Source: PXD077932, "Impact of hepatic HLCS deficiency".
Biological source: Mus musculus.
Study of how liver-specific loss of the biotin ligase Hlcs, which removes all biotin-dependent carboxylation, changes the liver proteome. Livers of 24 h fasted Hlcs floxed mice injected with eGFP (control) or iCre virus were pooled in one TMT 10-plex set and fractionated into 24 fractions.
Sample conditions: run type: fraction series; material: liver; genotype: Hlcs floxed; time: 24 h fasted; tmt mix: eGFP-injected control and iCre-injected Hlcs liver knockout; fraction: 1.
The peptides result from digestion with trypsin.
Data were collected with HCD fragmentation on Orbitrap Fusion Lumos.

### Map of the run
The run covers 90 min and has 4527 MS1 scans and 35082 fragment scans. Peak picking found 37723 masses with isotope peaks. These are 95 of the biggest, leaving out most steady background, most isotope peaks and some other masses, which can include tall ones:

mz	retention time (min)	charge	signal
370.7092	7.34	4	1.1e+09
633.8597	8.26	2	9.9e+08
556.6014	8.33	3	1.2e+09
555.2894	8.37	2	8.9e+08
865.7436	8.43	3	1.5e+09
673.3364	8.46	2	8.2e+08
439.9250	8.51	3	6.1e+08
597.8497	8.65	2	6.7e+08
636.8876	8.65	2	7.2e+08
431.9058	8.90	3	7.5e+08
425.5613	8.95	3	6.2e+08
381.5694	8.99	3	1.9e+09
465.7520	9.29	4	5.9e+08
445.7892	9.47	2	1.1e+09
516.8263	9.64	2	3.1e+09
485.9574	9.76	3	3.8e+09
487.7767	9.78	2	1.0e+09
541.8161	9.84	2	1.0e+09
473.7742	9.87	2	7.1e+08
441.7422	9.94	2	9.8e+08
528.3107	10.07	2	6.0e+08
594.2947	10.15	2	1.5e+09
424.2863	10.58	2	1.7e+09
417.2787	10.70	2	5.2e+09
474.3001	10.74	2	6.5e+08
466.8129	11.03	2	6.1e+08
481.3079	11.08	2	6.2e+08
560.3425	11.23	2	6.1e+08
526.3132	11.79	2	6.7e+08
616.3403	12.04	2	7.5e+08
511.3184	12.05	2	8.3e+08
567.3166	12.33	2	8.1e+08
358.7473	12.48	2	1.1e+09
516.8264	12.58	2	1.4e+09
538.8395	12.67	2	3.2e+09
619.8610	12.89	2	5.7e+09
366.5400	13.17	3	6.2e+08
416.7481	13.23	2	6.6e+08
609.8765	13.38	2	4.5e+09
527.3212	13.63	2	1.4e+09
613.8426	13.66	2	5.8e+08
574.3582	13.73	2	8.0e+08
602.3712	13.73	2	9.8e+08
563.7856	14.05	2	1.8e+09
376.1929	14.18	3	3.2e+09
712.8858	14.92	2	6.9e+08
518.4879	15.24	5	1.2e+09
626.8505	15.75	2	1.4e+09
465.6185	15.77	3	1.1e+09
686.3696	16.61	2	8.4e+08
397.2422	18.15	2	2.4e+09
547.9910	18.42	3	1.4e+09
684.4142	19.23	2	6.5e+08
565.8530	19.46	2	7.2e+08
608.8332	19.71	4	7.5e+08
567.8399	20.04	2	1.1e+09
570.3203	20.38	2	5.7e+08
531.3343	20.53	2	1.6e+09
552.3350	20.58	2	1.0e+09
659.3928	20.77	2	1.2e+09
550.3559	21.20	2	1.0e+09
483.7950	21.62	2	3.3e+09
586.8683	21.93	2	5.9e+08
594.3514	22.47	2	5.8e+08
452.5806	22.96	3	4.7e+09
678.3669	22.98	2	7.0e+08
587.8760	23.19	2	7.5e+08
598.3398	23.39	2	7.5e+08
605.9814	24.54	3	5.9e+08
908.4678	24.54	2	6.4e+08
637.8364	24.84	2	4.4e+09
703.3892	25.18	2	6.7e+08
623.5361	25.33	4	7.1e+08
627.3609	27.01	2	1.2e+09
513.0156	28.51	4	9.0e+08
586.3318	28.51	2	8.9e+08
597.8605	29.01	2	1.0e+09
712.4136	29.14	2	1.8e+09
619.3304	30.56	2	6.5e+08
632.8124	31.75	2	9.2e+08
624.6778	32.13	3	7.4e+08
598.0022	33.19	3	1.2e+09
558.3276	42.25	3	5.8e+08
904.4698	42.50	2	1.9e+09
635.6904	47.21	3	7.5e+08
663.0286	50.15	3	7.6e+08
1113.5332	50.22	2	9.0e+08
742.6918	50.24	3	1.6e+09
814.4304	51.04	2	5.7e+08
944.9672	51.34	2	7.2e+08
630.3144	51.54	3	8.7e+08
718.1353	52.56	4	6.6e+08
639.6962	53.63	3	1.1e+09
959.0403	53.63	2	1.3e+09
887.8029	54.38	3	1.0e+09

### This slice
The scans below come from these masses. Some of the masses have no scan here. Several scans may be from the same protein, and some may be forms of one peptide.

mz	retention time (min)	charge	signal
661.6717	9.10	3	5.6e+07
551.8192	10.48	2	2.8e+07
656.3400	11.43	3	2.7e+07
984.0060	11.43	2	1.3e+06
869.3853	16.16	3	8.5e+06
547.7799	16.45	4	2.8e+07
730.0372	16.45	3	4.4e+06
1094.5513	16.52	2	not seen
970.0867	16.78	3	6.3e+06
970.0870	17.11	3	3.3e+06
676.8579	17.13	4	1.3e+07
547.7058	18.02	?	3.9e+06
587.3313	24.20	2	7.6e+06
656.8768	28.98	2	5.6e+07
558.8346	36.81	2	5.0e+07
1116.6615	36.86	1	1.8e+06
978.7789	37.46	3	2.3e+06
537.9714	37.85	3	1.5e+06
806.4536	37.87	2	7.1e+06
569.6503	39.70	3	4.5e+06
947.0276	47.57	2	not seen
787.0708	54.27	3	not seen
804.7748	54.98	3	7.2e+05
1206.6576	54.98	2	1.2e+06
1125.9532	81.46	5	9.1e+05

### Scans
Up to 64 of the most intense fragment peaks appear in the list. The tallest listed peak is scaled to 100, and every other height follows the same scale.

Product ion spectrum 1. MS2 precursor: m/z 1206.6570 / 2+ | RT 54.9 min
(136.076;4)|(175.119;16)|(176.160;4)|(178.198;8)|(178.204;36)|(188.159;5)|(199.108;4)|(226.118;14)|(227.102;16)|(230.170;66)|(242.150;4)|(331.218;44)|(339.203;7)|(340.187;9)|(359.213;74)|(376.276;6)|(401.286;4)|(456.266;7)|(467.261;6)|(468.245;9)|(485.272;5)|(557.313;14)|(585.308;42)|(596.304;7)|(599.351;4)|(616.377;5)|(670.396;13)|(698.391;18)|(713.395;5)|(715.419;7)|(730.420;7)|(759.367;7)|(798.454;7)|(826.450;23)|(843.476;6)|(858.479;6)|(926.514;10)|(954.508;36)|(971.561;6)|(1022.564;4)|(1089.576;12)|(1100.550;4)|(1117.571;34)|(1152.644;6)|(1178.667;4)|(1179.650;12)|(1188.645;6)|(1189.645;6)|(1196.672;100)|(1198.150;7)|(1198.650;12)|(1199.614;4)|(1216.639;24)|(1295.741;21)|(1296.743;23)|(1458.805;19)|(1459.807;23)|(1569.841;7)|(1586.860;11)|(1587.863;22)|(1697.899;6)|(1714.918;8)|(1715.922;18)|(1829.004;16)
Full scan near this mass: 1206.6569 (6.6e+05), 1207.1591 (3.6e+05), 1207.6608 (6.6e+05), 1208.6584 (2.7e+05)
Matched peaks: 175.119 (y1+ +R) | 401.286 (y3+ +IL) | 616.377 (y5+ +NT) | 730.420 (y6+ +N) | 858.479 (y7+ +Q) | 971.561 (y8+ +L) | 1196.672 (y10+ +PQ) | 1295.741 (y11+ +V) | 1458.805 (y12+ +Y) | 1586.860 (y13+ +Q) | 1714.918 (y14+ +Q) | 359.213 (b1+ +(tmt)-E) | 456.266 (b2+ +P) | 585.308 (b3+ +E) | 698.391 (b4+ +L) | 826.450 (b5+ +Q) | 954.508 (b6+ +Q) | 1117.571 (b7+ +Y) | 1216.639 (b8+ +V) | 599.351 (y5-NH3+) | 713.395 (y6-NH3+) | 1178.667 (y10-H2O+) | 1179.650 (y10-NH3+) | 1569.841 (y13-NH3+) | 1697.899 (y14-NH3+) | 1100.550 (b7-NH3+) | 1199.614 (b8-NH3+) | 331.218 (a1+) | 557.313 (a3+) | 670.396 (a4+) | 798.454 (a5+) | 926.514 (a6+) | 1089.576 (a7+) | 1188.645 (a8+) | 1198.150 (prec-NH3++) | 199.108 (int PE-CO) | 226.118 (int PQ) | 227.102 (int PE) | 242.150 (int LQ) | 339.203 (int PQL) | 340.187 (int PEL) | 467.261 (int PQLQ) | 468.245 (int PELQ) | 596.304 (int PELQQ) | 759.367 (int PELQQY) | 136.076 (Imm-Y) | 230.170 (intact tag) | 1189.645 (a8+ 13C) | 1198.650 (prec-NH3++ 13C) | 1296.743 (y11+ 13C) | 1459.807 (y12+ 13C)
Peptide call: (tmt)-EPELQQYVPQLQNNTILR (high)
From: Eukaryotic translation initiation factor 3 subunit A (Eif3a, P23116)

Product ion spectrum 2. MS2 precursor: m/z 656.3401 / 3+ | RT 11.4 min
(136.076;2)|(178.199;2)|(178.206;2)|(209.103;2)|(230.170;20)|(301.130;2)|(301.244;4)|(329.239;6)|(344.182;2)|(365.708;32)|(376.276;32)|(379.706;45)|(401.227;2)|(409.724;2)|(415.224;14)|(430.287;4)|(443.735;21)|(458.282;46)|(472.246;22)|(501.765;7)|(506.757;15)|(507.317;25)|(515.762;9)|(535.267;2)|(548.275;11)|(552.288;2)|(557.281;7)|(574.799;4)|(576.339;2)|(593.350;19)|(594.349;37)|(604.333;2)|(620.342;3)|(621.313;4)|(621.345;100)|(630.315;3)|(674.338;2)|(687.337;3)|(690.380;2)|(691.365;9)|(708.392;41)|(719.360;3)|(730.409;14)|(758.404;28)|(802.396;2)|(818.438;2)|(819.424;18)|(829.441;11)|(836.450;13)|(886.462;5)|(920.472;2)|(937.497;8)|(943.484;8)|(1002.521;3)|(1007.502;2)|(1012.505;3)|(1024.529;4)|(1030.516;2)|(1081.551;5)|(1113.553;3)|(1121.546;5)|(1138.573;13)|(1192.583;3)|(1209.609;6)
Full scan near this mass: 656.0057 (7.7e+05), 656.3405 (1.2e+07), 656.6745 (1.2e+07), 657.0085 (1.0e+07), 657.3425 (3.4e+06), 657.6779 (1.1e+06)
Matched peaks: 376.276 (y1+ +K(tmt)) | 507.317 (y2+ +M) | 594.349 (y3+ +S) | 708.392 (y4+ +N) | 836.450 (y5+ +Q) | 937.497 (y6+ +T) | 1024.529 (y7+ +S) | 1081.551 (y8+ +G) | 1138.573 (y9+ +G) | 1209.609 (y10+ +A) | 329.239 (b1+ +(tmt)-V) | 458.282 (b2+ +E) | 621.345 (b3+ +Y) | 758.404 (b4+ +H) | 379.706 (b4++) | 829.441 (b5+ +A) | 415.224 (b5++) | 886.462 (b6+ +G) | 443.735 (b6++) | 943.484 (b7+ +G) | 472.246 (b7++) | 1030.516 (b8+ +S) | 515.762 (b8++) | 630.315 (b10++ +TQ) | 687.337 (b11++ +N) | 576.339 (y3-H2O+) | 690.380 (y4-H2O+) | 691.365 (y4-NH3+) | 818.438 (y5-H2O+) | 819.424 (y5-NH3+) | 409.724 (y5-H2O++) | 920.472 (y6-NH3+) | 1007.502 (y7-NH3+) | 1121.546 (y9-NH3+) | 1192.583 (y10-NH3+) | 1012.505 (b8-H2O+) | 506.757 (b8-H2O++) | 1113.553 (b9-H2O+) | 557.281 (b9-H2O++) | 621.313 (b10-H2O++) | 301.244 (a1+) | 430.287 (a2+) | 593.350 (a3+) | 730.409 (a4+) | 1002.521 (a8+) | 209.103 (int HA) | 301.130 (int YH) | 136.076 (Imm-Y) | 230.170 (intact tag)
Peptide call: (tmt)-VEYHAGGSTQNSMK(tmt) (high)
From: Adenosine kinase (Adk, P55264)

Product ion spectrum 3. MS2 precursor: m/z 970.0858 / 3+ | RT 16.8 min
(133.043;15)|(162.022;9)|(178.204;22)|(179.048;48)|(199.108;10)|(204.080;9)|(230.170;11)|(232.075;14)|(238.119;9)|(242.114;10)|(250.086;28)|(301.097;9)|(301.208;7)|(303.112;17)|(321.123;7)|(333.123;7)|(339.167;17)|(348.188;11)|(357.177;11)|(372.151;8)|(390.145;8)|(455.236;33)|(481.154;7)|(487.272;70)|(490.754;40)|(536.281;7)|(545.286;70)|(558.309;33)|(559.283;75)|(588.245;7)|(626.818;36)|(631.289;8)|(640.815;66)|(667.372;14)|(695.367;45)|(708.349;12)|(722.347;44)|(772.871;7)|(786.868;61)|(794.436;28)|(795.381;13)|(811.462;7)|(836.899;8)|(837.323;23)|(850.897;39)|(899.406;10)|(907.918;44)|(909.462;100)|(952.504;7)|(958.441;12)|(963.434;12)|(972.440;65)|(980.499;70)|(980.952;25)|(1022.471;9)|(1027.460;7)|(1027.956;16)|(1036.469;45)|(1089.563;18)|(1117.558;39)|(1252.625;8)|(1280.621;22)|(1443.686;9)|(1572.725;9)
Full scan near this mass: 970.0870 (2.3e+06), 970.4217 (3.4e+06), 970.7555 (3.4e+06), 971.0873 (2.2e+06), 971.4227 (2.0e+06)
Matched peaks: 179.048 (y1+ +C(cam)) | 250.086 (y2+ +A) | 321.123 (y3+ +A) | 481.154 (y4+ +C(cam)) | 837.323 (y8+) | 301.208 (b1+ +(tmt)-A) | 487.272 (b3+ +AD) | 558.309 (b4+ +A) | 695.367 (b5+ +H) | 348.188 (b5++) | 794.436 (b6+ +V) | 909.462 (b7+ +D) | 455.236 (b7++) | 980.499 (b8+ +A) | 490.754 (b8++) | 1117.558 (b9+ +H) | 559.283 (b9++) | 1280.621 (b10+ +Y) | 640.815 (b10++) | 1443.686 (b11+ +Y) | 722.347 (b11++) | 1572.725 (b12+ +E) | 786.868 (b12++) | 850.897 (b13++ +Q) | 907.918 (b14++ +N) | 972.440 (b15++ +E) | 1036.469 (b16++ +Q) | 232.075 (y2-H2O+) | 303.112 (y3-H2O+) | 899.406 (b14-NH3++) | 963.434 (b15-H2O++) | 1027.460 (b16-H2O++) | 1027.956 (b16-NH3++) | 667.372 (a5+) | 952.504 (a8+) | 1089.563 (a9+) | 1252.625 (a10+) | 199.108 (int PT) | 333.123 (int TC(cam)A) | 357.177 (int PTGT) | 372.151 (int EQN) | 390.145 (int GTC(cam)A) | 588.245 (int PTGTC(cam)A) | 133.043 (Imm-C(cam)) | 230.170 (intact tag)
Peptide call: (tmt)-AADAHVDAHYYEQNEQPTGTC(cam)AAC(cam) (high)
From: Adenosine kinase (Adk, P55264)

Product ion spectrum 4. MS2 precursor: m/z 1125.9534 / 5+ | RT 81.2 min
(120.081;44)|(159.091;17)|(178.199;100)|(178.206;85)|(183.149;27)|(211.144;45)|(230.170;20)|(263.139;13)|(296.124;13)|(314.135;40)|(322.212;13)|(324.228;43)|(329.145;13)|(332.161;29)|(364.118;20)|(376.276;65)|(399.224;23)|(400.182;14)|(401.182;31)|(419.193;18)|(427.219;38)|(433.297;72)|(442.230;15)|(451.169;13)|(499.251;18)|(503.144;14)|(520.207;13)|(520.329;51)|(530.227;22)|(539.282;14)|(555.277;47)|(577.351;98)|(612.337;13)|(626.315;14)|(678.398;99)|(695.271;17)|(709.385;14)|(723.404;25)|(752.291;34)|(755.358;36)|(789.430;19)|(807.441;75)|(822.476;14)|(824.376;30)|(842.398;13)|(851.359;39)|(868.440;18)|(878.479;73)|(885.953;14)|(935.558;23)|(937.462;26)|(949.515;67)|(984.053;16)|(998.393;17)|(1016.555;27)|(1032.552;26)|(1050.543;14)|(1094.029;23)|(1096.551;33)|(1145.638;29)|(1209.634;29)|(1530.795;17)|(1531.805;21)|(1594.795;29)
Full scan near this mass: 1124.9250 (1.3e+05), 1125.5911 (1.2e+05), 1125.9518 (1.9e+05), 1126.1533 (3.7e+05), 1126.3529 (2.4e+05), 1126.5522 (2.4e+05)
Matched peaks: none made
Peptide call: unidentified

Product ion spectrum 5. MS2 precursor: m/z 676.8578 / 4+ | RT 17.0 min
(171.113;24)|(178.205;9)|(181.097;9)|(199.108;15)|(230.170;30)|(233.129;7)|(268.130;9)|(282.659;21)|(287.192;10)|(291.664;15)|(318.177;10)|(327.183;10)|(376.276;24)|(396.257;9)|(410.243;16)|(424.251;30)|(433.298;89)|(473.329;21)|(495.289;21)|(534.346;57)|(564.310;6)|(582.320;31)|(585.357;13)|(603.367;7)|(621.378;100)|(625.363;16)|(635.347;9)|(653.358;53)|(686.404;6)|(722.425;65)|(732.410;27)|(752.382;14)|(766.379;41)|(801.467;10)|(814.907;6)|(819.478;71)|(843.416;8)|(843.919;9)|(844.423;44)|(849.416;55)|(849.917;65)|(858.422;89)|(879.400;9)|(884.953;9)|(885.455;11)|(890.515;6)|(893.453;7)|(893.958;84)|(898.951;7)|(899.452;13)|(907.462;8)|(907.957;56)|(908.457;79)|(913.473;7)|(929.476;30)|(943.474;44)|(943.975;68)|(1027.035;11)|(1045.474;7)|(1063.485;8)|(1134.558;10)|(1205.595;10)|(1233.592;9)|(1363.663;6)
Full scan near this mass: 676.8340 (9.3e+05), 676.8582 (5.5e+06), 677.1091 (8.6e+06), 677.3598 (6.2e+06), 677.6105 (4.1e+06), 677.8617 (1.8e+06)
Matched peaks: 376.276 (y1+ +K(tmt)) | 433.298 (y2+ +G) | 534.346 (y3+ +T) | 621.378 (y4+ +S) | 722.425 (y5+ +T) | 819.478 (y6+ +P) | 410.243 (y6++) | 890.515 (y7+ +A) | 287.192 (b1+ +(tmt)-G) | 424.251 (b2+ +H) | 495.289 (b3+ +A) | 582.320 (b4+ +S) | 291.664 (b4++) | 653.358 (b5+ +A) | 327.183 (b5++) | 913.473 (b7+ +PY) | 766.379 (b12++) | 814.907 (b13++ +P) | 858.422 (b14++ +S) | 907.957 (b15++ +V) | 943.474 (b16++ +A) | 603.367 (y4-H2O+) | 801.467 (y6-H2O+) | 564.310 (b4-H2O+) | 282.659 (b4-H2O++) | 635.347 (b5-H2O+) | 318.177 (b5-H2O++) | 849.416 (b14-H2O++) | 898.951 (b15-H2O++) | 396.257 (a2+) | 625.363 (a5+) | 171.113 (int VA) | 181.097 (int PT-H2O) | 199.108 (int PT) | 230.170 (intact tag) | 849.917 (b14-H2O++ 13C) | 899.452 (b15-H2O++ 13C) | 908.457 (b15++ 13C) | 943.975 (b16++ 13C)
Peptide call: (tmt)-GHASAPYFGREEPSVAPTSTGK(tmt) (high)
From: NADH dehydrogenase [ubiquinone] 1 alpha subcomplex assembly factor 2 (Ndufaf2, Q59J78)

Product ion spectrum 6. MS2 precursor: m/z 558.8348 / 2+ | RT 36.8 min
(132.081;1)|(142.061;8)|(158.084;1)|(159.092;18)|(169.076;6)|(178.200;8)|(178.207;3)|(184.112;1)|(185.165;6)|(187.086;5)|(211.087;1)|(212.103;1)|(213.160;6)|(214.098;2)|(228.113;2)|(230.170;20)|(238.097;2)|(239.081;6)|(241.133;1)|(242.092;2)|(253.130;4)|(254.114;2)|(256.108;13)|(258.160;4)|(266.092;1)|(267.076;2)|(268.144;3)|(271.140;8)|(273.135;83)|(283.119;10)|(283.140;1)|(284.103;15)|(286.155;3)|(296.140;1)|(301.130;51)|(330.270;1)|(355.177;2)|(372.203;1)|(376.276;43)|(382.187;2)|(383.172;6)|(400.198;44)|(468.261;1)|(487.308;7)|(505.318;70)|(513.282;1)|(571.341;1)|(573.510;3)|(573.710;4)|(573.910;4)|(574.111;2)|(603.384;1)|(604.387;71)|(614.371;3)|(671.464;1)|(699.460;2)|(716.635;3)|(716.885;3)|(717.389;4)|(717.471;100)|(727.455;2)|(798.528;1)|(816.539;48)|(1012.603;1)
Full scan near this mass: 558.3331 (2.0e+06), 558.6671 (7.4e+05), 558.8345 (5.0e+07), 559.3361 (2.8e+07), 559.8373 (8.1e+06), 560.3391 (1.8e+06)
Matched peaks: 376.276 (y1+ +K(tmt)) | 505.318 (y2+ +E) | 604.387 (y3+ +V) | 717.471 (y4+ +L) | 816.539 (y5+ +V) | 301.130 (b2+ +NW) | 400.198 (b3+ +V) | 513.282 (b4+ +L) | 487.308 (y2-H2O+) | 699.460 (y4-H2O+) | 798.528 (y5-H2O+) | 283.119 (b2-H2O+) | 284.103 (b2-NH3+) | 382.187 (b3-H2O+) | 383.172 (b3-NH3+) | 273.135 (a2+) | 372.203 (a3+) | 185.165 (int VL-CO) | 213.160 (int VL) | 258.160 (int WV-CO) | 286.155 (int WV) | 159.092 (Imm-W) | 230.170 (intact tag)
Peptide call: NWVLVEK(tmt) (high)
From: Adenosine kinase (Adk, P55264)

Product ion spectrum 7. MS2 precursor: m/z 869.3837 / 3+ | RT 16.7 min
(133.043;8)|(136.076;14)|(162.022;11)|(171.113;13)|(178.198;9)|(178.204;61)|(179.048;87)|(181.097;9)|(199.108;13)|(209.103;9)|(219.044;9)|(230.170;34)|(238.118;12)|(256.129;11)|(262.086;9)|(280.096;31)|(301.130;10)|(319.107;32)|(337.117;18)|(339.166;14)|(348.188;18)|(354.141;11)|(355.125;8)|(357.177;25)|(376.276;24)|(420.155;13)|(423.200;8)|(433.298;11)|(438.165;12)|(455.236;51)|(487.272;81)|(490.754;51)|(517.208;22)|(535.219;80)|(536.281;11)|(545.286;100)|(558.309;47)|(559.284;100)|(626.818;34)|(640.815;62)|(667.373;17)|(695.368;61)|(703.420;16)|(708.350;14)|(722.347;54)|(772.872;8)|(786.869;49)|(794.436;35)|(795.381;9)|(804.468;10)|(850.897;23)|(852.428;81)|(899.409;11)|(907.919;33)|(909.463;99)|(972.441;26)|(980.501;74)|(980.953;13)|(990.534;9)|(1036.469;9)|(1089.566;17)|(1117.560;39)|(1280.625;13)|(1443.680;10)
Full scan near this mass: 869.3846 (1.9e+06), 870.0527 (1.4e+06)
Relative to scan 3, this peptide measures about 302.11 Da lighter. Shared peaks include scan 3's b11+, b11++, b12++, b13++, b14++, b15++, b16++ and y1+. Moved by the same mass: that scan's y8+ to 535.219 (y5+ here).
Matched peaks: 179.048 (y1+ +C(cam)) | 280.096 (y2+ +T) | 337.117 (y3+ +G) | 438.165 (y4+ +T) | 535.219 (y5+ +P) | 487.272 (b3+ +(tmt)-AAD) | 558.309 (b4+ +A) | 695.368 (b5+ +H) | 348.188 (b5++) | 794.436 (b6+ +V) | 909.463 (b7+ +D) | 455.236 (b7++) | 980.501 (b8+ +A) | 490.754 (b8++) | 1117.560 (b9+ +H) | 559.284 (b9++) | 1280.625 (b10+ +Y) | 640.815 (b10++) | 1443.680 (b11+ +Y) | 722.347 (b11++) | 786.869 (b12++ +E) | 850.897 (b13++ +Q) | 907.919 (b14++ +N) | 972.441 (b15++ +E) | 1036.469 (b16++ +Q) | 262.086 (y2-H2O+) | 319.107 (y3-H2O+) | 420.155 (y4-H2O+) | 517.208 (y5-H2O+) | 899.409 (b14-NH3++) | 667.373 (a5+) | 1089.566 (a9+) | 171.113 (int PT-CO) | 181.097 (int PT-H2O) | 199.108 (int PT) | 209.103 (int AH) | 238.118 (int PTG-H2O) | 256.129 (int PTG) | 301.130 (int HY) | 357.177 (int PTGT) | 423.200 (int DAHV) | 133.043 (Imm-C(cam)) | 136.076 (Imm-Y) | 230.170 (intact tag)
Peptide call: (tmt)-AADAHVDAHYYEQNEQPTGTC(cam) (high)
From: Adenosine kinase (Adk, P55264)

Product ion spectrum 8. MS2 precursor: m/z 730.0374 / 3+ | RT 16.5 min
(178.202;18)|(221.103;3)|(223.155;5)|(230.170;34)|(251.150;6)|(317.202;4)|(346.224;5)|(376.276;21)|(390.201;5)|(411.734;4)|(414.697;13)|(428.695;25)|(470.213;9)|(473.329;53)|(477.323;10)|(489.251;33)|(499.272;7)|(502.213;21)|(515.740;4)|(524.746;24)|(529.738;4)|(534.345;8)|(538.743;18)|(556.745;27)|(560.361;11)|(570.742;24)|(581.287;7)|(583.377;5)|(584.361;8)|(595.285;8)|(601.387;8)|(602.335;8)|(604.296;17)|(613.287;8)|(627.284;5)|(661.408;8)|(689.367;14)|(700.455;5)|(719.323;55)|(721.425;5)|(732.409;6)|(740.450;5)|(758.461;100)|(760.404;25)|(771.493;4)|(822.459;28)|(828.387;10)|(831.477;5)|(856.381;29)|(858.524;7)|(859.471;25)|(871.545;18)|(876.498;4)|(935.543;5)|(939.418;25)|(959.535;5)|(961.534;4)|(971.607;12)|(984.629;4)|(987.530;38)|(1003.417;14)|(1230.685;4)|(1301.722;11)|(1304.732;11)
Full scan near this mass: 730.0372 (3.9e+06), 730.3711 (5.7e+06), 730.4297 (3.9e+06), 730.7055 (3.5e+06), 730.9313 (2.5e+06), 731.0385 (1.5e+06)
Matched peaks: 376.276 (y1+ +K(tmt)) | 477.323 (y2+ +T) | 822.459 (y5+ +PTM(ox)) | 411.734 (y5++) | 935.543 (y6+ +I) | 390.201 (b1+ +(tmt)-C(cam)) | 604.296 (b3+ +VD) | 719.323 (b4+ +D) | 856.381 (b5+ +H) | 428.695 (b5++) | 1003.417 (b6+ +M(ox)) | 502.213 (b6++) | 570.742 (b7++ +H) | 627.284 (b8++ +L) | 560.361 (y3-CH4SO+) | 661.408 (y4-CH4SO+) | 758.461 (y5-CH4SO+) | 871.545 (y6-CH4SO+) | 984.629 (y7-CH4SO+) | 939.418 (b6-CH4SO+) | 828.387 (a5+) | 230.170 (intact tag)
Peptide call: (tmt)-C(cam)VDDHM(ox)HLIPTM(ox)TK(tmt) (high)
From: Protein FAM136A (Fam136a, Q9CR98)

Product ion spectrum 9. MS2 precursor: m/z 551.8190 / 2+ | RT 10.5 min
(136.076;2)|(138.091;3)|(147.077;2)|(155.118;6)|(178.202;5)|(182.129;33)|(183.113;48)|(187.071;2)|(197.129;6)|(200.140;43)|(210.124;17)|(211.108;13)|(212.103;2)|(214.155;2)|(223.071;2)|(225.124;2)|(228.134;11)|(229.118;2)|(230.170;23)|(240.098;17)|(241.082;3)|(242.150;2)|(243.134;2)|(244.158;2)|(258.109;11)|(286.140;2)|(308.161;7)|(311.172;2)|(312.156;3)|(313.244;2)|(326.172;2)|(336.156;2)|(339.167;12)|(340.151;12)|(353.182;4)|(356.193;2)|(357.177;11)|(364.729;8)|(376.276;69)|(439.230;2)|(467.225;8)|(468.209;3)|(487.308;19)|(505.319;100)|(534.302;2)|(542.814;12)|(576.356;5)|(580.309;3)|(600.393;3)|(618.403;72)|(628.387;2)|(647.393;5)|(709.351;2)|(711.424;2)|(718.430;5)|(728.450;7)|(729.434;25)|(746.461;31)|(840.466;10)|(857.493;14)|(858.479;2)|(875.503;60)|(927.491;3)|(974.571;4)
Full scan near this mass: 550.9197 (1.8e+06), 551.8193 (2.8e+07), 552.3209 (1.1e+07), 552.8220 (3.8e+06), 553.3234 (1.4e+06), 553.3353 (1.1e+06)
Matched peaks: 376.276 (y1+ +K(tmt)) | 505.319 (y2+ +E) | 618.403 (y3+ +L) | 746.461 (y4+ +Q) | 875.503 (y5+ +E) | 974.571 (y6+ +V) | 228.134 (b2+ +QV) | 357.177 (b3+ +E) | 487.308 (y2-H2O+) | 600.393 (y3-H2O+) | 728.450 (y4-H2O+) | 729.434 (y4-NH3+) | 364.729 (y4-H2O++) | 857.493 (y5-H2O+) | 858.479 (y5-NH3+) | 210.124 (b2-H2O+) | 211.108 (b2-NH3+) | 339.167 (b3-H2O+) | 340.151 (b3-NH3+) | 467.225 (b4-H2O+) | 468.209 (b4-NH3+) | 580.309 (b5-H2O+) | 709.351 (b6-H2O+) | 200.140 (a2+) | 542.814 (prec-H2O++) | 214.155 (int QL-CO) | 225.124 (int LE-H2O) | 229.118 (int VE) | 240.098 (int EQ-H2O) | 242.150 (int QL) | 243.134 (int LE) | 258.109 (int EQ) | 230.170 (intact tag)
Peptide call: QVEQLEK(tmt) (high)
From: Eukaryotic translation initiation factor 3 subunit A (Eif3a, P23116)

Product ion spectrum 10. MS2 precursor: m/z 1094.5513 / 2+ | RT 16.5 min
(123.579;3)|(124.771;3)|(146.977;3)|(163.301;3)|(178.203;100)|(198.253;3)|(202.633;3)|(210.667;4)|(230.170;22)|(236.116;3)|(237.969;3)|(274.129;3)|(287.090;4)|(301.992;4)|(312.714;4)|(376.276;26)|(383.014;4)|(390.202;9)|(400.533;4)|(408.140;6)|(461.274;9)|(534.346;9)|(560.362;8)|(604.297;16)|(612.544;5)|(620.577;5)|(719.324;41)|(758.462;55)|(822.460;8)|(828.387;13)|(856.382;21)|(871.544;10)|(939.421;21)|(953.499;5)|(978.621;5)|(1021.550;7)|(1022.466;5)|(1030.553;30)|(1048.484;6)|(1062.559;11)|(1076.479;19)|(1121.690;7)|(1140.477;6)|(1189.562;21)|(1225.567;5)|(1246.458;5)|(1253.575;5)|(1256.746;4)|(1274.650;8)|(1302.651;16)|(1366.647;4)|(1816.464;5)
Same neutral mass as scan 8, at another charge and at about the same time. Shared peaks include scan 8's b1+, b3+, b4+, b5+, y1+ and y5+.
Matched peaks: 376.276 (y1+ +K(tmt)) | 822.460 (y5+) | 390.202 (b1+ +(tmt)-C(cam)) | 604.297 (b3+ +VD) | 719.324 (b4+ +D) | 856.382 (b5+ +H) | 1140.477 (b7+ +M(ox)H) | 1366.647 (b9+ +LI) | 560.362 (y3-CH4SO+) | 758.462 (y5-CH4SO+) | 871.544 (y6-CH4SO+) | 1121.690 (y8-CH4SO+) | 939.421 (b6-CH4SO+) | 1076.479 (b7-CH4SO+) | 1189.562 (b8-CH4SO+) | 1302.651 (b9-CH4SO+) | 461.274 (a2+) | 828.387 (a5+) | 1062.559 (prec-CH4SO++) | 230.170 (intact tag)
Peptide call: (tmt)-C(cam)VDDHM(ox)HLIPTM(ox)TK(tmt) (high)
From: Protein FAM136A (Fam136a, Q9CR98)

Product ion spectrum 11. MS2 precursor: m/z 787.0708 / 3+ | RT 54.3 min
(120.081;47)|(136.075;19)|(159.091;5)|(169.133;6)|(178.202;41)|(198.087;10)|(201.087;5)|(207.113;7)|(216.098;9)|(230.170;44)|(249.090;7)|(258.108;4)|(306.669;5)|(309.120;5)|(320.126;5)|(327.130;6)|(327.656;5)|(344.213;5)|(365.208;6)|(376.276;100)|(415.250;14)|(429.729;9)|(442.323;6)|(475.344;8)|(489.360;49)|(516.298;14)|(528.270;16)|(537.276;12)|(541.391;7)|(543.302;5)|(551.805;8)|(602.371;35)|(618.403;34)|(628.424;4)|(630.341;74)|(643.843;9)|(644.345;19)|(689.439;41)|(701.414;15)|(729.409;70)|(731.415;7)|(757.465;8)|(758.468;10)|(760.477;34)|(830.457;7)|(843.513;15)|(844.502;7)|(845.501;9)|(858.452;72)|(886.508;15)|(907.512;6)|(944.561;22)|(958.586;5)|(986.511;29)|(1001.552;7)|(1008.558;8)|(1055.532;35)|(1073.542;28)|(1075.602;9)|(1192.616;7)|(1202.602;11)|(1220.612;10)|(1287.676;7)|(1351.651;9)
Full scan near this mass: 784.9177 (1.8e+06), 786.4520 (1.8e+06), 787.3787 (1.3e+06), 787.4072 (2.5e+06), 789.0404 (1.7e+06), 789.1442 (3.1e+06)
Matched peaks: 376.276 (y1+ +K(tmt)) | 489.360 (y2+ +I) | 618.403 (y3+ +E) | 689.439 (y4+ +A) | 760.477 (y5+ +A) | 907.512 (y6+ +M(ox)) | 1008.558 (y7+ +T) | 643.843 (y9++ +FM) | 344.213 (b1+ +(tmt)-N) | 415.250 (b2+ +A) | 516.298 (b3+ +T) | 630.341 (b4+ +N) | 729.409 (b5+ +V) | 858.452 (b6+ +E) | 986.511 (b7+ +Q) | 1073.542 (b8+ +S) | 1220.612 (b9+ +F) | 1351.651 (b10+ +M) | 843.513 (y6-CH4SO+) | 944.561 (y7-CH4SO+) | 1075.602 (y8-CH4SO+) | 1055.532 (b8-H2O+) | 1202.602 (b9-H2O+) | 701.414 (a5+) | 830.457 (a6+) | 1192.616 (a9+) | 198.087 (int TN-H2O) | 201.087 (int AE) | 216.098 (int TN) | 249.090 (int TM(ox)) | 258.108 (int EQ) | 320.126 (int TM(ox)A) | 120.081 (Imm-F) | 230.170 (intact tag)
Peptide call: (tmt)-NATNVEQSFMTM(ox)AAEIK(tmt) (high)
From: Ras-related protein Rab-1A (Rab1a, P62821)

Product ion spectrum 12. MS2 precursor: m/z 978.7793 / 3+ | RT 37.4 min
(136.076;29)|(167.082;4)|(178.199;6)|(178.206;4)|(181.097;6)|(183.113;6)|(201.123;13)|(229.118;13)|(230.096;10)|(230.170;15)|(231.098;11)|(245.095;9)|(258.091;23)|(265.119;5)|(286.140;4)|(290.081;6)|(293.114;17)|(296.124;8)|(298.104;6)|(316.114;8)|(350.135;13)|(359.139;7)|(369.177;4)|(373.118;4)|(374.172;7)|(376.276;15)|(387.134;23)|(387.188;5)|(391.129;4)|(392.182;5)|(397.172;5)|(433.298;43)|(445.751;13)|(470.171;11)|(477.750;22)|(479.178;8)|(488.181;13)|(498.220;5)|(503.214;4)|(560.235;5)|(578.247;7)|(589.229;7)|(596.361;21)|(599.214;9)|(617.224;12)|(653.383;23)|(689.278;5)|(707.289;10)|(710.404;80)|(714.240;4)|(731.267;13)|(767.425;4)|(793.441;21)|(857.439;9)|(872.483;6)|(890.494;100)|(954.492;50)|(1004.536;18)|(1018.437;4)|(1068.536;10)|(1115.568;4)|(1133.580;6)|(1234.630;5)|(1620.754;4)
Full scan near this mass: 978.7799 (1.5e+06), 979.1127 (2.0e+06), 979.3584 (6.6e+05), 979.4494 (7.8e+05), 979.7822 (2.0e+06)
Matched peaks: 376.276 (y1+ +K(tmt)) | 433.298 (y2+ +G) | 596.361 (y3+ +Y) | 653.383 (y4+ +G) | 710.404 (y5+ +G) | 857.439 (y6+ +M(ox)) | 954.492 (y7+ +P) | 477.750 (y7++) | 1068.536 (y8+ +N) | 229.118 (b2+ +EV) | 392.182 (b3+ +Y) | 578.247 (b5+ +EG) | 707.289 (b6+ +E) | 793.441 (y6-CH4SO+) | 890.494 (y7-CH4SO+) | 445.751 (y7-CH4SO++) | 1004.536 (y8-CH4SO+) | 1133.580 (y9-CH4SO+) | 1234.630 (y10-CH4SO+) | 1620.754 (y13-CH4SO+) | 374.172 (b3-H2O+) | 503.214 (b4-H2O+) | 560.235 (b5-H2O+) | 689.278 (b6-H2O+) | 1018.437 (b9-H2O+) | 201.123 (a2+) | 230.096 (int PC(cam)-CO) | 231.098 (int TE) | 245.095 (int PM(ox)) | 258.091 (int PC(cam)) | 265.119 (int YE-CO) | 286.140 (int GEV) | 290.081 (int C(cam)E) | 293.114 (int YE) | 298.104 (int EGE-H2O) | 316.114 (int EGE) | 350.135 (int YEG) | 359.139 (int TPC(cam)) | 373.118 (int C(cam)ET-H2O) | 387.134 (int PC(cam)E) | 387.188 (int GEVT) | 391.129 (int C(cam)ET) | 479.178 (int YEGE) | 488.181 (int TPC(cam)E) | 617.224 (int PC(cam)ETE) | 731.267 (int PC(cam)ETEN) | 136.076 (Imm-Y) | 230.170 (intact tag)
Peptide call: EVYEGEVTELTPC(cam)ETENPM(ox)GGYGK(tmt) (high)
From: RuvB-like 1 (Ruvbl1, P60122)

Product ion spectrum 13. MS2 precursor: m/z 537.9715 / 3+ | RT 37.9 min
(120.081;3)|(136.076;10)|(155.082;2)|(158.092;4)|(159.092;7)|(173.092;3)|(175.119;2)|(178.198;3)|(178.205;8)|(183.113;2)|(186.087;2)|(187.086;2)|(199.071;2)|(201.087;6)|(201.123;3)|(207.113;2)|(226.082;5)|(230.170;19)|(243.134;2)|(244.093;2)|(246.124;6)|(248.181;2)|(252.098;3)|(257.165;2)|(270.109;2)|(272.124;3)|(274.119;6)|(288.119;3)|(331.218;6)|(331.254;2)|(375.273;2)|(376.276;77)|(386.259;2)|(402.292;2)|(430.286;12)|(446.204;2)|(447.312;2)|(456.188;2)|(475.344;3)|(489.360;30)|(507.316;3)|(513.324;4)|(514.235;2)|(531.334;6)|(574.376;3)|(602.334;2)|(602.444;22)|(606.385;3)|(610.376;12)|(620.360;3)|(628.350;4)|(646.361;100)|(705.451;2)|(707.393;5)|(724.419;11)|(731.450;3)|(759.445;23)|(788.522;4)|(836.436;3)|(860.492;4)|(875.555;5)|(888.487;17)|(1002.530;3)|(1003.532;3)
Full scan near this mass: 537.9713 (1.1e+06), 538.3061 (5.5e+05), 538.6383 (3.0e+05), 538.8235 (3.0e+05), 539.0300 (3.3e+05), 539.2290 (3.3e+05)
Matched peaks: 376.276 (y1+ +K(tmt)) | 610.376 (y3+ +AY) | 724.419 (y4+ +N) | 331.218 (b1+ +(tmt)-T) | 430.286 (b2+ +V) | 531.334 (b3+ +T) | 646.361 (b4+ +D) | 759.445 (b5+ +L) | 888.487 (b6+ +E) | 1002.530 (b7+ +N) | 707.393 (y4-NH3+) | 836.436 (y5-NH3+) | 513.324 (b3-H2O+) | 628.350 (b4-H2O+) | 402.292 (a2+) | 731.450 (a5+) | 860.492 (a6+) | 158.092 (int NA-CO) | 183.113 (int VT-H2O) | 186.087 (int NA) | 201.123 (int VT) | 226.082 (int EN-H2O) | 243.134 (int LE) | 244.093 (int EN) | 136.076 (Imm-Y) | 230.170 (intact tag) | 1003.532 (b7+ 13C)
Peptide call: (tmt)-TVTDLENAYK(tmt) (high)
From: Beta-hexosaminidase subunit beta (Hexb, P20060)

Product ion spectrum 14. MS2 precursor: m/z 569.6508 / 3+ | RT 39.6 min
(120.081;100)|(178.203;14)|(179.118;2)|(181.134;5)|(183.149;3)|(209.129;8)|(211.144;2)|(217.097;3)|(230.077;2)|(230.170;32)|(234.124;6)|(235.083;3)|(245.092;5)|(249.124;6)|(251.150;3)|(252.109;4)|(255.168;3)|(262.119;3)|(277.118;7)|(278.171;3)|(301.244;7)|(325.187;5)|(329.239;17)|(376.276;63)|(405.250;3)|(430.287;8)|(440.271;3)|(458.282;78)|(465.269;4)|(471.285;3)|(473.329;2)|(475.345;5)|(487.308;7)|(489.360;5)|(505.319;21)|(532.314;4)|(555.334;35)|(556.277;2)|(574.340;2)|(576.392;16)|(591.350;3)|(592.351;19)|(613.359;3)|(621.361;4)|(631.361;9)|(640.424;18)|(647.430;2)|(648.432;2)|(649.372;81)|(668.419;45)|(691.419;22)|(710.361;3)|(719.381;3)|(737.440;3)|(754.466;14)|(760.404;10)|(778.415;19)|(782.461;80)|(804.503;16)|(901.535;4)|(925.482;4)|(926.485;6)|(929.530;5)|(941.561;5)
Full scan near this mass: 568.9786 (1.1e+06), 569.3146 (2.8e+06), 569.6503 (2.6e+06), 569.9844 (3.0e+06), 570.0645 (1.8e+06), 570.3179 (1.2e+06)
Matched peaks: 376.276 (y1+ +K(tmt)) | 505.319 (y2+ +E) | 592.351 (y3+ +S) | 649.372 (y4+ +G) | 325.187 (y4++) | 778.415 (y5+ +E) | 925.482 (y6+ +F) | 329.239 (b1+ +(tmt)-V) | 458.282 (b2+ +E) | 555.334 (b3+ +P) | 668.419 (b4+ +L) | 782.461 (b5+ +N) | 929.530 (b6+ +F) | 487.308 (y2-H2O+) | 574.340 (y3-H2O+) | 631.361 (y4-H2O+) | 760.404 (y5-H2O+) | 440.271 (b2-H2O+) | 301.244 (a1+) | 430.287 (a2+) | 640.424 (a4+) | 754.466 (a5+) | 901.535 (a6+) | 183.149 (int PL-CO) | 211.144 (int PL) | 234.124 (int NF-CO) | 249.124 (int FE-CO) | 262.119 (int NF) | 277.118 (int FE) | 120.081 (Imm-F) | 230.170 (intact tag)
Peptide call: (tmt)-VEPLNFEGSEK(tmt) (high)
From: Beta-hexosaminidase subunit beta (Hexb, P20060)

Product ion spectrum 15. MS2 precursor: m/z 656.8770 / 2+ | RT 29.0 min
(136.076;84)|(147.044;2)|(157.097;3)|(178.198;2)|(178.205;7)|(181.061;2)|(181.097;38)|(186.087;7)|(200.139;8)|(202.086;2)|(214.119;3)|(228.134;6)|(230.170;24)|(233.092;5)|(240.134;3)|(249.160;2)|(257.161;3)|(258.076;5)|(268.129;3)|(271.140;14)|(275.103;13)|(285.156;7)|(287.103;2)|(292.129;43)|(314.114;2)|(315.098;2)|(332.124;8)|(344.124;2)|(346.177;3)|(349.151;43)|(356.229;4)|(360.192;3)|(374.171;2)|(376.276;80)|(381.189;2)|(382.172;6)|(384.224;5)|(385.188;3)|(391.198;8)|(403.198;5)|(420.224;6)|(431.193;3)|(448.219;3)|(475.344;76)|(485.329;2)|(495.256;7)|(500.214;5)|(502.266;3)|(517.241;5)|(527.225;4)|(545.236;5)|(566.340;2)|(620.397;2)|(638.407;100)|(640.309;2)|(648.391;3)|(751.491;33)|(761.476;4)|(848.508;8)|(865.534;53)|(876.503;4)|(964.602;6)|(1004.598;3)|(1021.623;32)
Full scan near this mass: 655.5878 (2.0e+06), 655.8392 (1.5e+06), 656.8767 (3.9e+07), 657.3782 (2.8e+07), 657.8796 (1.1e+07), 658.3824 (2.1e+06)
Matched peaks: 376.276 (y1+ +K(tmt)) | 475.344 (y2+ +V) | 638.407 (y3+ +Y) | 751.491 (y4+ +L) | 865.534 (y5+ +N) | 964.602 (y6+ +V) | 1021.623 (y7+ +G) | 292.129 (b2+ +YQ) | 349.151 (b3+ +G) | 448.219 (b4+ +V) | 620.397 (y3-H2O+) | 848.508 (y5-NH3+) | 1004.598 (y7-NH3+) | 275.103 (b2-NH3+) | 332.124 (b3-NH3+) | 431.193 (b4-NH3+) | 545.236 (b5-NH3+) | 420.224 (a4+) | 157.097 (int GV) | 186.087 (int QG) | 200.139 (int NL-CO) | 214.119 (int VN) | 228.134 (int NL) | 271.140 (int GVN) | 285.156 (int QGV) | 384.224 (int GVNL) | 391.198 (int NLY) | 136.076 (Imm-Y) | 230.170 (intact tag)
Peptide call: YQGVNLYVK(tmt) (high)
From: Polyadenylate-binding protein 1 (Pabpc1, P29341) (or a close relative)

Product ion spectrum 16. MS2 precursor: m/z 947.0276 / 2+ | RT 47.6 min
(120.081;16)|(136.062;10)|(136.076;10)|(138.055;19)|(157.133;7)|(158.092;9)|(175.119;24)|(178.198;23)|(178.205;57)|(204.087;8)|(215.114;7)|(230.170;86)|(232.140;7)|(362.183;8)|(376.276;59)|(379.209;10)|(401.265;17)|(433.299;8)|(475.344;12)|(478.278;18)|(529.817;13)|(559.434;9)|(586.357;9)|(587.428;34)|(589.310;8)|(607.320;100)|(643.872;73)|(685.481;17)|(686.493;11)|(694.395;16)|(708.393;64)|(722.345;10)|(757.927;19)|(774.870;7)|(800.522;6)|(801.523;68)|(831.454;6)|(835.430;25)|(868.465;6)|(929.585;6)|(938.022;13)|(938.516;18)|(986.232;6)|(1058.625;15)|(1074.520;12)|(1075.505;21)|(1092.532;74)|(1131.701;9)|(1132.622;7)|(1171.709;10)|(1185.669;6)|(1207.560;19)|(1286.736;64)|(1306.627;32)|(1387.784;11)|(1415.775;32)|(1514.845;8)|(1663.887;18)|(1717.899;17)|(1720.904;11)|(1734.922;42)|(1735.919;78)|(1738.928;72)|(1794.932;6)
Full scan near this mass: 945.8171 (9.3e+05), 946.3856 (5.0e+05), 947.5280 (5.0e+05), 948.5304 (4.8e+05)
Matched peaks: 175.119 (y1+ +R) | 232.140 (y2+ +G) | 379.209 (y3+ +F) | 478.278 (y4+ +V) | 607.320 (y5+ +E) | 722.345 (y6+ +D) | 835.430 (y7+ +L) | 1092.532 (y9+ +QE) | 1207.560 (y10+ +D) | 1306.627 (y11+ +V) | 587.428 (b1+ +(tmt)-K(tmt)) | 686.493 (b2+ +V) | 801.523 (b3+ +D) | 929.585 (b4+ +Q) | 1058.625 (b5+ +E) | 1171.709 (b6+ +L) | 586.357 (b6++) | 1286.736 (b7+ +D) | 643.872 (b7++) | 1415.775 (b8+ +E) | 708.393 (b8++) | 1514.845 (b9+ +V) | 757.927 (b9++) | 831.454 (b10++ +F) | 158.092 (y1-NH3+) | 215.114 (y2-NH3+) | 362.183 (y3-NH3+) | 589.310 (y5-H2O+) | 1074.520 (y9-H2O+) | 1075.505 (y9-NH3+) | 559.434 (a1+) | 1387.784 (a8+) | 938.022 (prec-H2O++) | 938.516 (prec-NH3++) | 120.081 (Imm-F) | 230.170 (intact tag)
Peptide call: (tmt)-K(tmt)VDQELDEVFGR (high)
From: Cytochrome P450 4V2 (Cyp4v2, Q9DBW0)

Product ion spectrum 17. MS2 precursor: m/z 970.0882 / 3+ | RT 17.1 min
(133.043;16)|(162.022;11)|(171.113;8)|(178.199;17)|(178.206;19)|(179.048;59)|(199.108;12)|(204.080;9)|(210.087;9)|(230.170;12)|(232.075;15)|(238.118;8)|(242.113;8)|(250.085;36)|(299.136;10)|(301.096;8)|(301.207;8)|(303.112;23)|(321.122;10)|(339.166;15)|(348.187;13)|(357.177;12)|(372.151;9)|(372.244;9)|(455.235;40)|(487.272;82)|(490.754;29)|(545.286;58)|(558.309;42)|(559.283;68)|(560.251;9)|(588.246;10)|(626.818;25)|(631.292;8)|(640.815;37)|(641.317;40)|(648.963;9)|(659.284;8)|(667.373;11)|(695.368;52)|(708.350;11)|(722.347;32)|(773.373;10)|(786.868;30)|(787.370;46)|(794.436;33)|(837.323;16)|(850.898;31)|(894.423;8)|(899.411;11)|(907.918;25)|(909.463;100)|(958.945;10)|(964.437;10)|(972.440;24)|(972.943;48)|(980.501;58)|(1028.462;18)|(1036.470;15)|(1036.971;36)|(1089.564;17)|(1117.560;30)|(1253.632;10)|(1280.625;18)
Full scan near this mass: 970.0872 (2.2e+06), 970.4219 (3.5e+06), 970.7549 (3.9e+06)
Same precursor as scan 3 and at about the same time. Shared peaks include that scan's b13++, b14++, b15++, b16++, y1+, y2+, y3+ and y8+.
Matched peaks: 179.048 (y1+ +C(cam)) | 250.085 (y2+ +A) | 321.122 (y3+ +A) | 837.323 (y8+) | 301.207 (b1+ +(tmt)-A) | 372.244 (b2+ +A) | 487.272 (b3+ +D) | 558.309 (b4+ +A) | 695.368 (b5+ +H) | 348.187 (b5++) | 794.436 (b6+ +V) | 909.463 (b7+ +D) | 455.235 (b7++) | 980.501 (b8+ +A) | 490.754 (b8++) | 1117.560 (b9+ +H) | 559.283 (b9++) | 1280.625 (b10+ +Y) | 640.815 (b10++) | 722.347 (b11++ +Y) | 786.868 (b12++ +E) | 850.898 (b13++ +Q) | 907.918 (b14++ +N) | 972.440 (b15++ +E) | 1036.470 (b16++ +Q) | 232.075 (y2-H2O+) | 303.112 (y3-H2O+) | 899.411 (b14-NH3++) | 667.373 (a5+) | 1089.564 (a9+) | 171.113 (int PT-CO) | 199.108 (int PT) | 357.177 (int PTGT) | 372.151 (int EQN) | 588.246 (int PTGTC(cam)A) | 133.043 (Imm-C(cam)) | 230.170 (intact tag) | 641.317 (b10++ 13C) | 787.370 (b12++ 13C) | 972.943 (b15++ 13C)
Peptide call: (tmt)-AADAHVDAHYYEQNEQPTGTC(cam)AAC(cam) (high)
From: Adenosine kinase (Adk, P55264)

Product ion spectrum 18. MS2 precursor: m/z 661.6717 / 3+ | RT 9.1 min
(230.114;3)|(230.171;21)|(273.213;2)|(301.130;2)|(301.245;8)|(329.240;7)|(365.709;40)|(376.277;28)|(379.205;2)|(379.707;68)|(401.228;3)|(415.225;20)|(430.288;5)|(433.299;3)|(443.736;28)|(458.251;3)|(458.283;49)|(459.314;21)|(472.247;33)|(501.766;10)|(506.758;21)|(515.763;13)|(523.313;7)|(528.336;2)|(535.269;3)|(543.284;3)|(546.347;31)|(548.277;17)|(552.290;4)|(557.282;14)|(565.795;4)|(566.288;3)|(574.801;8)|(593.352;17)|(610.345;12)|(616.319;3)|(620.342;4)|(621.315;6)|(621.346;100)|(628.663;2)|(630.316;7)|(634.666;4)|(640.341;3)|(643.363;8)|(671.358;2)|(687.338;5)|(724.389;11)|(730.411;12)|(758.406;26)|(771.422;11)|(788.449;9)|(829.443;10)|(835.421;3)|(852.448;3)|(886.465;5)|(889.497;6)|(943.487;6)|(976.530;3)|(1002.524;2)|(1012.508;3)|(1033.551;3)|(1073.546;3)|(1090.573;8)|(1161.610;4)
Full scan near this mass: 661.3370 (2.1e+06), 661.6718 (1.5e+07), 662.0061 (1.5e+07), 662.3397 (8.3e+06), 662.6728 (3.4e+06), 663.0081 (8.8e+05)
Compared with scan 2, this peptide measures about 15.99 Da heavier. The peaks in common include scan 2's b6+, b6++, b7+, b7++, b8++, b10++, b11++ and y1+. Moved by the same mass: that scan's y2+ to 523.313, y3+ to 610.345, y4+ to 724.389, y5+ to 852.448.
Matched peaks: 376.277 (y1+ +K(tmt)) | 523.313 (y2+ +M(ox)) | 610.345 (y3+ +S) | 724.389 (y4+ +N) | 852.448 (y5+ +Q) | 329.240 (b1+ +(tmt)-V) | 458.283 (b2+ +E) | 621.346 (b3+ +Y) | 758.406 (b4+ +H) | 379.707 (b4++) | 829.443 (b5+ +A) | 415.225 (b5++) | 886.465 (b6+ +G) | 443.736 (b6++) | 943.487 (b7+ +G) | 472.247 (b7++) | 515.763 (b8++ +S) | 566.288 (b9++ +T) | 630.316 (b10++ +Q) | 687.338 (b11++ +N) | 459.314 (y2-CH4SO+) | 546.347 (y3-CH4SO+) | 788.449 (y5-CH4SO+) | 835.421 (y5-NH3+) | 889.497 (y6-CH4SO+) | 976.530 (y7-CH4SO+) | 1033.551 (y8-CH4SO+) | 1090.573 (y9-CH4SO+) | 1161.610 (y10-CH4SO+) | 1012.508 (b8-H2O+) | 506.758 (b8-H2O++) | 557.282 (b9-H2O++) | 621.315 (b10-H2O++) | 301.245 (a1+) | 430.288 (a2+) | 593.352 (a3+) | 730.411 (a4+) | 640.341 (prec-CH4SO+++) | 230.114 (int TQ) | 301.130 (int YH) | 230.171 (intact tag)
Peptide call: (tmt)-VEYHAGGSTQNSM(ox)K(tmt) (high)
From: Adenosine kinase (Adk, P55264)

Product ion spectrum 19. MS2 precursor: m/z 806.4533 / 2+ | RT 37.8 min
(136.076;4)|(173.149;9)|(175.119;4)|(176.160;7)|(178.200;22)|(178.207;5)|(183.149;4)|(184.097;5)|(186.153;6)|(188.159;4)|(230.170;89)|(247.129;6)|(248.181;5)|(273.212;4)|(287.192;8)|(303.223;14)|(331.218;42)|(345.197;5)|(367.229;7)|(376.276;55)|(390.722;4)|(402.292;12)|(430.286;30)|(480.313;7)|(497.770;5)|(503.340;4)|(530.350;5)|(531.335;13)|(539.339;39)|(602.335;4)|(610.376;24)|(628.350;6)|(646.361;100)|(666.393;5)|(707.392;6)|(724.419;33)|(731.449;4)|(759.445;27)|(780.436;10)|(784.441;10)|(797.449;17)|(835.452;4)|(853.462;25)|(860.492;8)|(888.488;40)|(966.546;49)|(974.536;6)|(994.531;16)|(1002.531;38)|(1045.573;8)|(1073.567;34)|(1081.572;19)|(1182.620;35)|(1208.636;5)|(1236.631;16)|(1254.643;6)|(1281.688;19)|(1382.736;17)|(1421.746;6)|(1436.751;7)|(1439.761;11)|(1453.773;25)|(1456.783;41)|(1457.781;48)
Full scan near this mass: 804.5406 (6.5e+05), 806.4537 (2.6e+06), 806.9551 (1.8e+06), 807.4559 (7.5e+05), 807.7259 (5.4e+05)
Same neutral mass as scan 13, at another charge and at about the same time. The peaks in common include that scan's b3+, b4+, b5+, b6+, b7+, y1+, y3+ and y4+.
Matched peaks: 376.276 (y1+ +K(tmt)) | 539.339 (y2+ +Y) | 610.376 (y3+ +A) | 724.419 (y4+ +N) | 853.462 (y5+ +E) | 966.546 (y6+ +L) | 1081.572 (y7+ +D) | 1182.620 (y8+ +T) | 1281.688 (y9+ +V) | 331.218 (b1+ +(tmt)-T) | 430.286 (b2+ +V) | 531.335 (b3+ +T) | 646.361 (b4+ +D) | 759.445 (b5+ +L) | 888.488 (b6+ +E) | 1002.531 (b7+ +N) | 1073.567 (b8+ +A) | 1236.631 (b9+ +Y) | 707.392 (y4-NH3+) | 835.452 (y5-H2O+) | 628.350 (b4-H2O+) | 303.223 (a1+) | 402.292 (a2+) | 503.340 (a3+) | 731.449 (a5+) | 860.492 (a6+) | 974.536 (a7+) | 1045.573 (a8+) | 1208.636 (a9+) | 797.449 (prec-H2O++) | 136.076 (Imm-Y) | 230.170 (intact tag)
Peptide call: (tmt)-TVTDLENAYK(tmt) (high)
From: Beta-hexosaminidase subunit beta (Hexb, P20060)

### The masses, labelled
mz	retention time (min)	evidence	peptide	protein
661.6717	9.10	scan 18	(tmt)-VEYHAGGSTQNSM(ox)K(tmt)	Adk
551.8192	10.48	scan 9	QVEQLEK(tmt)	Eif3a
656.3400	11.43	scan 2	(tmt)-VEYHAGGSTQNSMK(tmt)	Adk
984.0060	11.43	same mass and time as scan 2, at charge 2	(tmt)-VEYHAGGSTQNSMK(tmt)	Adk
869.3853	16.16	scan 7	(tmt)-AADAHVDAHYYEQNEQPTGTC(cam)	Adk
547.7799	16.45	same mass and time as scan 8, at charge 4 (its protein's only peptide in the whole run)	(tmt)-C(cam)VDDHM(ox)HLIPTM(ox)TK(tmt)	Fam136a (rests on one peptide)
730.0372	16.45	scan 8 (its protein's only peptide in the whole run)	(tmt)-C(cam)VDDHM(ox)HLIPTM(ox)TK(tmt)	Fam136a (rests on one peptide)
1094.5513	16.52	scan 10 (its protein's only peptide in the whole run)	(tmt)-C(cam)VDDHM(ox)HLIPTM(ox)TK(tmt)	Fam136a (rests on one peptide)
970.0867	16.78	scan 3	(tmt)-AADAHVDAHYYEQNEQPTGTC(cam)AAC(cam)	Adk
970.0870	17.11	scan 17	(tmt)-AADAHVDAHYYEQNEQPTGTC(cam)AAC(cam)	Adk
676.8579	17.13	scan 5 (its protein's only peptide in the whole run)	(tmt)-GHASAPYFGREEPSVAPTSTGK(tmt)	Ndufaf2 (rests on one peptide)
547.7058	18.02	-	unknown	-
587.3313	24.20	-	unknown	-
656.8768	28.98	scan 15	YQGVNLYVK(tmt)	Pabpc1 (or a close relative)
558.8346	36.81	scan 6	NWVLVEK(tmt)	Adk
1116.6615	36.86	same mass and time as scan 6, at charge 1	NWVLVEK(tmt)	Adk
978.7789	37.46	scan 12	EVYEGEVTELTPC(cam)ETENPM(ox)GGYGK(tmt)	Ruvbl1
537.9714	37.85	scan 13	(tmt)-TVTDLENAYK(tmt)	Hexb
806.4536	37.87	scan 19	(tmt)-TVTDLENAYK(tmt)	Hexb
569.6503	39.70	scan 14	(tmt)-VEPLNFEGSEK(tmt)	Hexb
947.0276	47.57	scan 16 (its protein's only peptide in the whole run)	(tmt)-K(tmt)VDQELDEVFGR	Cyp4v2 (rests on one peptide)
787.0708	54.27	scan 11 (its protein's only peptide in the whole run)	(tmt)-NATNVEQSFMTM(ox)AAEIK(tmt)	Rab1a (rests on one peptide)
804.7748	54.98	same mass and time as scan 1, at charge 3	(tmt)-EPELQQYVPQLQNNTILR	Eif3a
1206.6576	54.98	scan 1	(tmt)-EPELQQYVPQLQNNTILR	Eif3a
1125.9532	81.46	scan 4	unknown	-

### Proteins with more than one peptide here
- Scans 1 and 9: 2 peptides of Eukaryotic translation initiation factor 3 subunit A (Eif3a, P23116). These scans cover residues 421-438 and 673-679 of its 1344 residues.
- Scans 2, 3, 6, 7, 17 and 18: 4 peptides of Adenosine kinase (Adk, P55264). These scans cover residues 74-87, 119-142 and 171-177 of its 361 residues.
- Scans 13, 14 and 19: 2 peptides of Beta-hexosaminidase subunit beta (Hexb, P20060). These scans cover residues 445-455 and 497-506 of its 536 residues.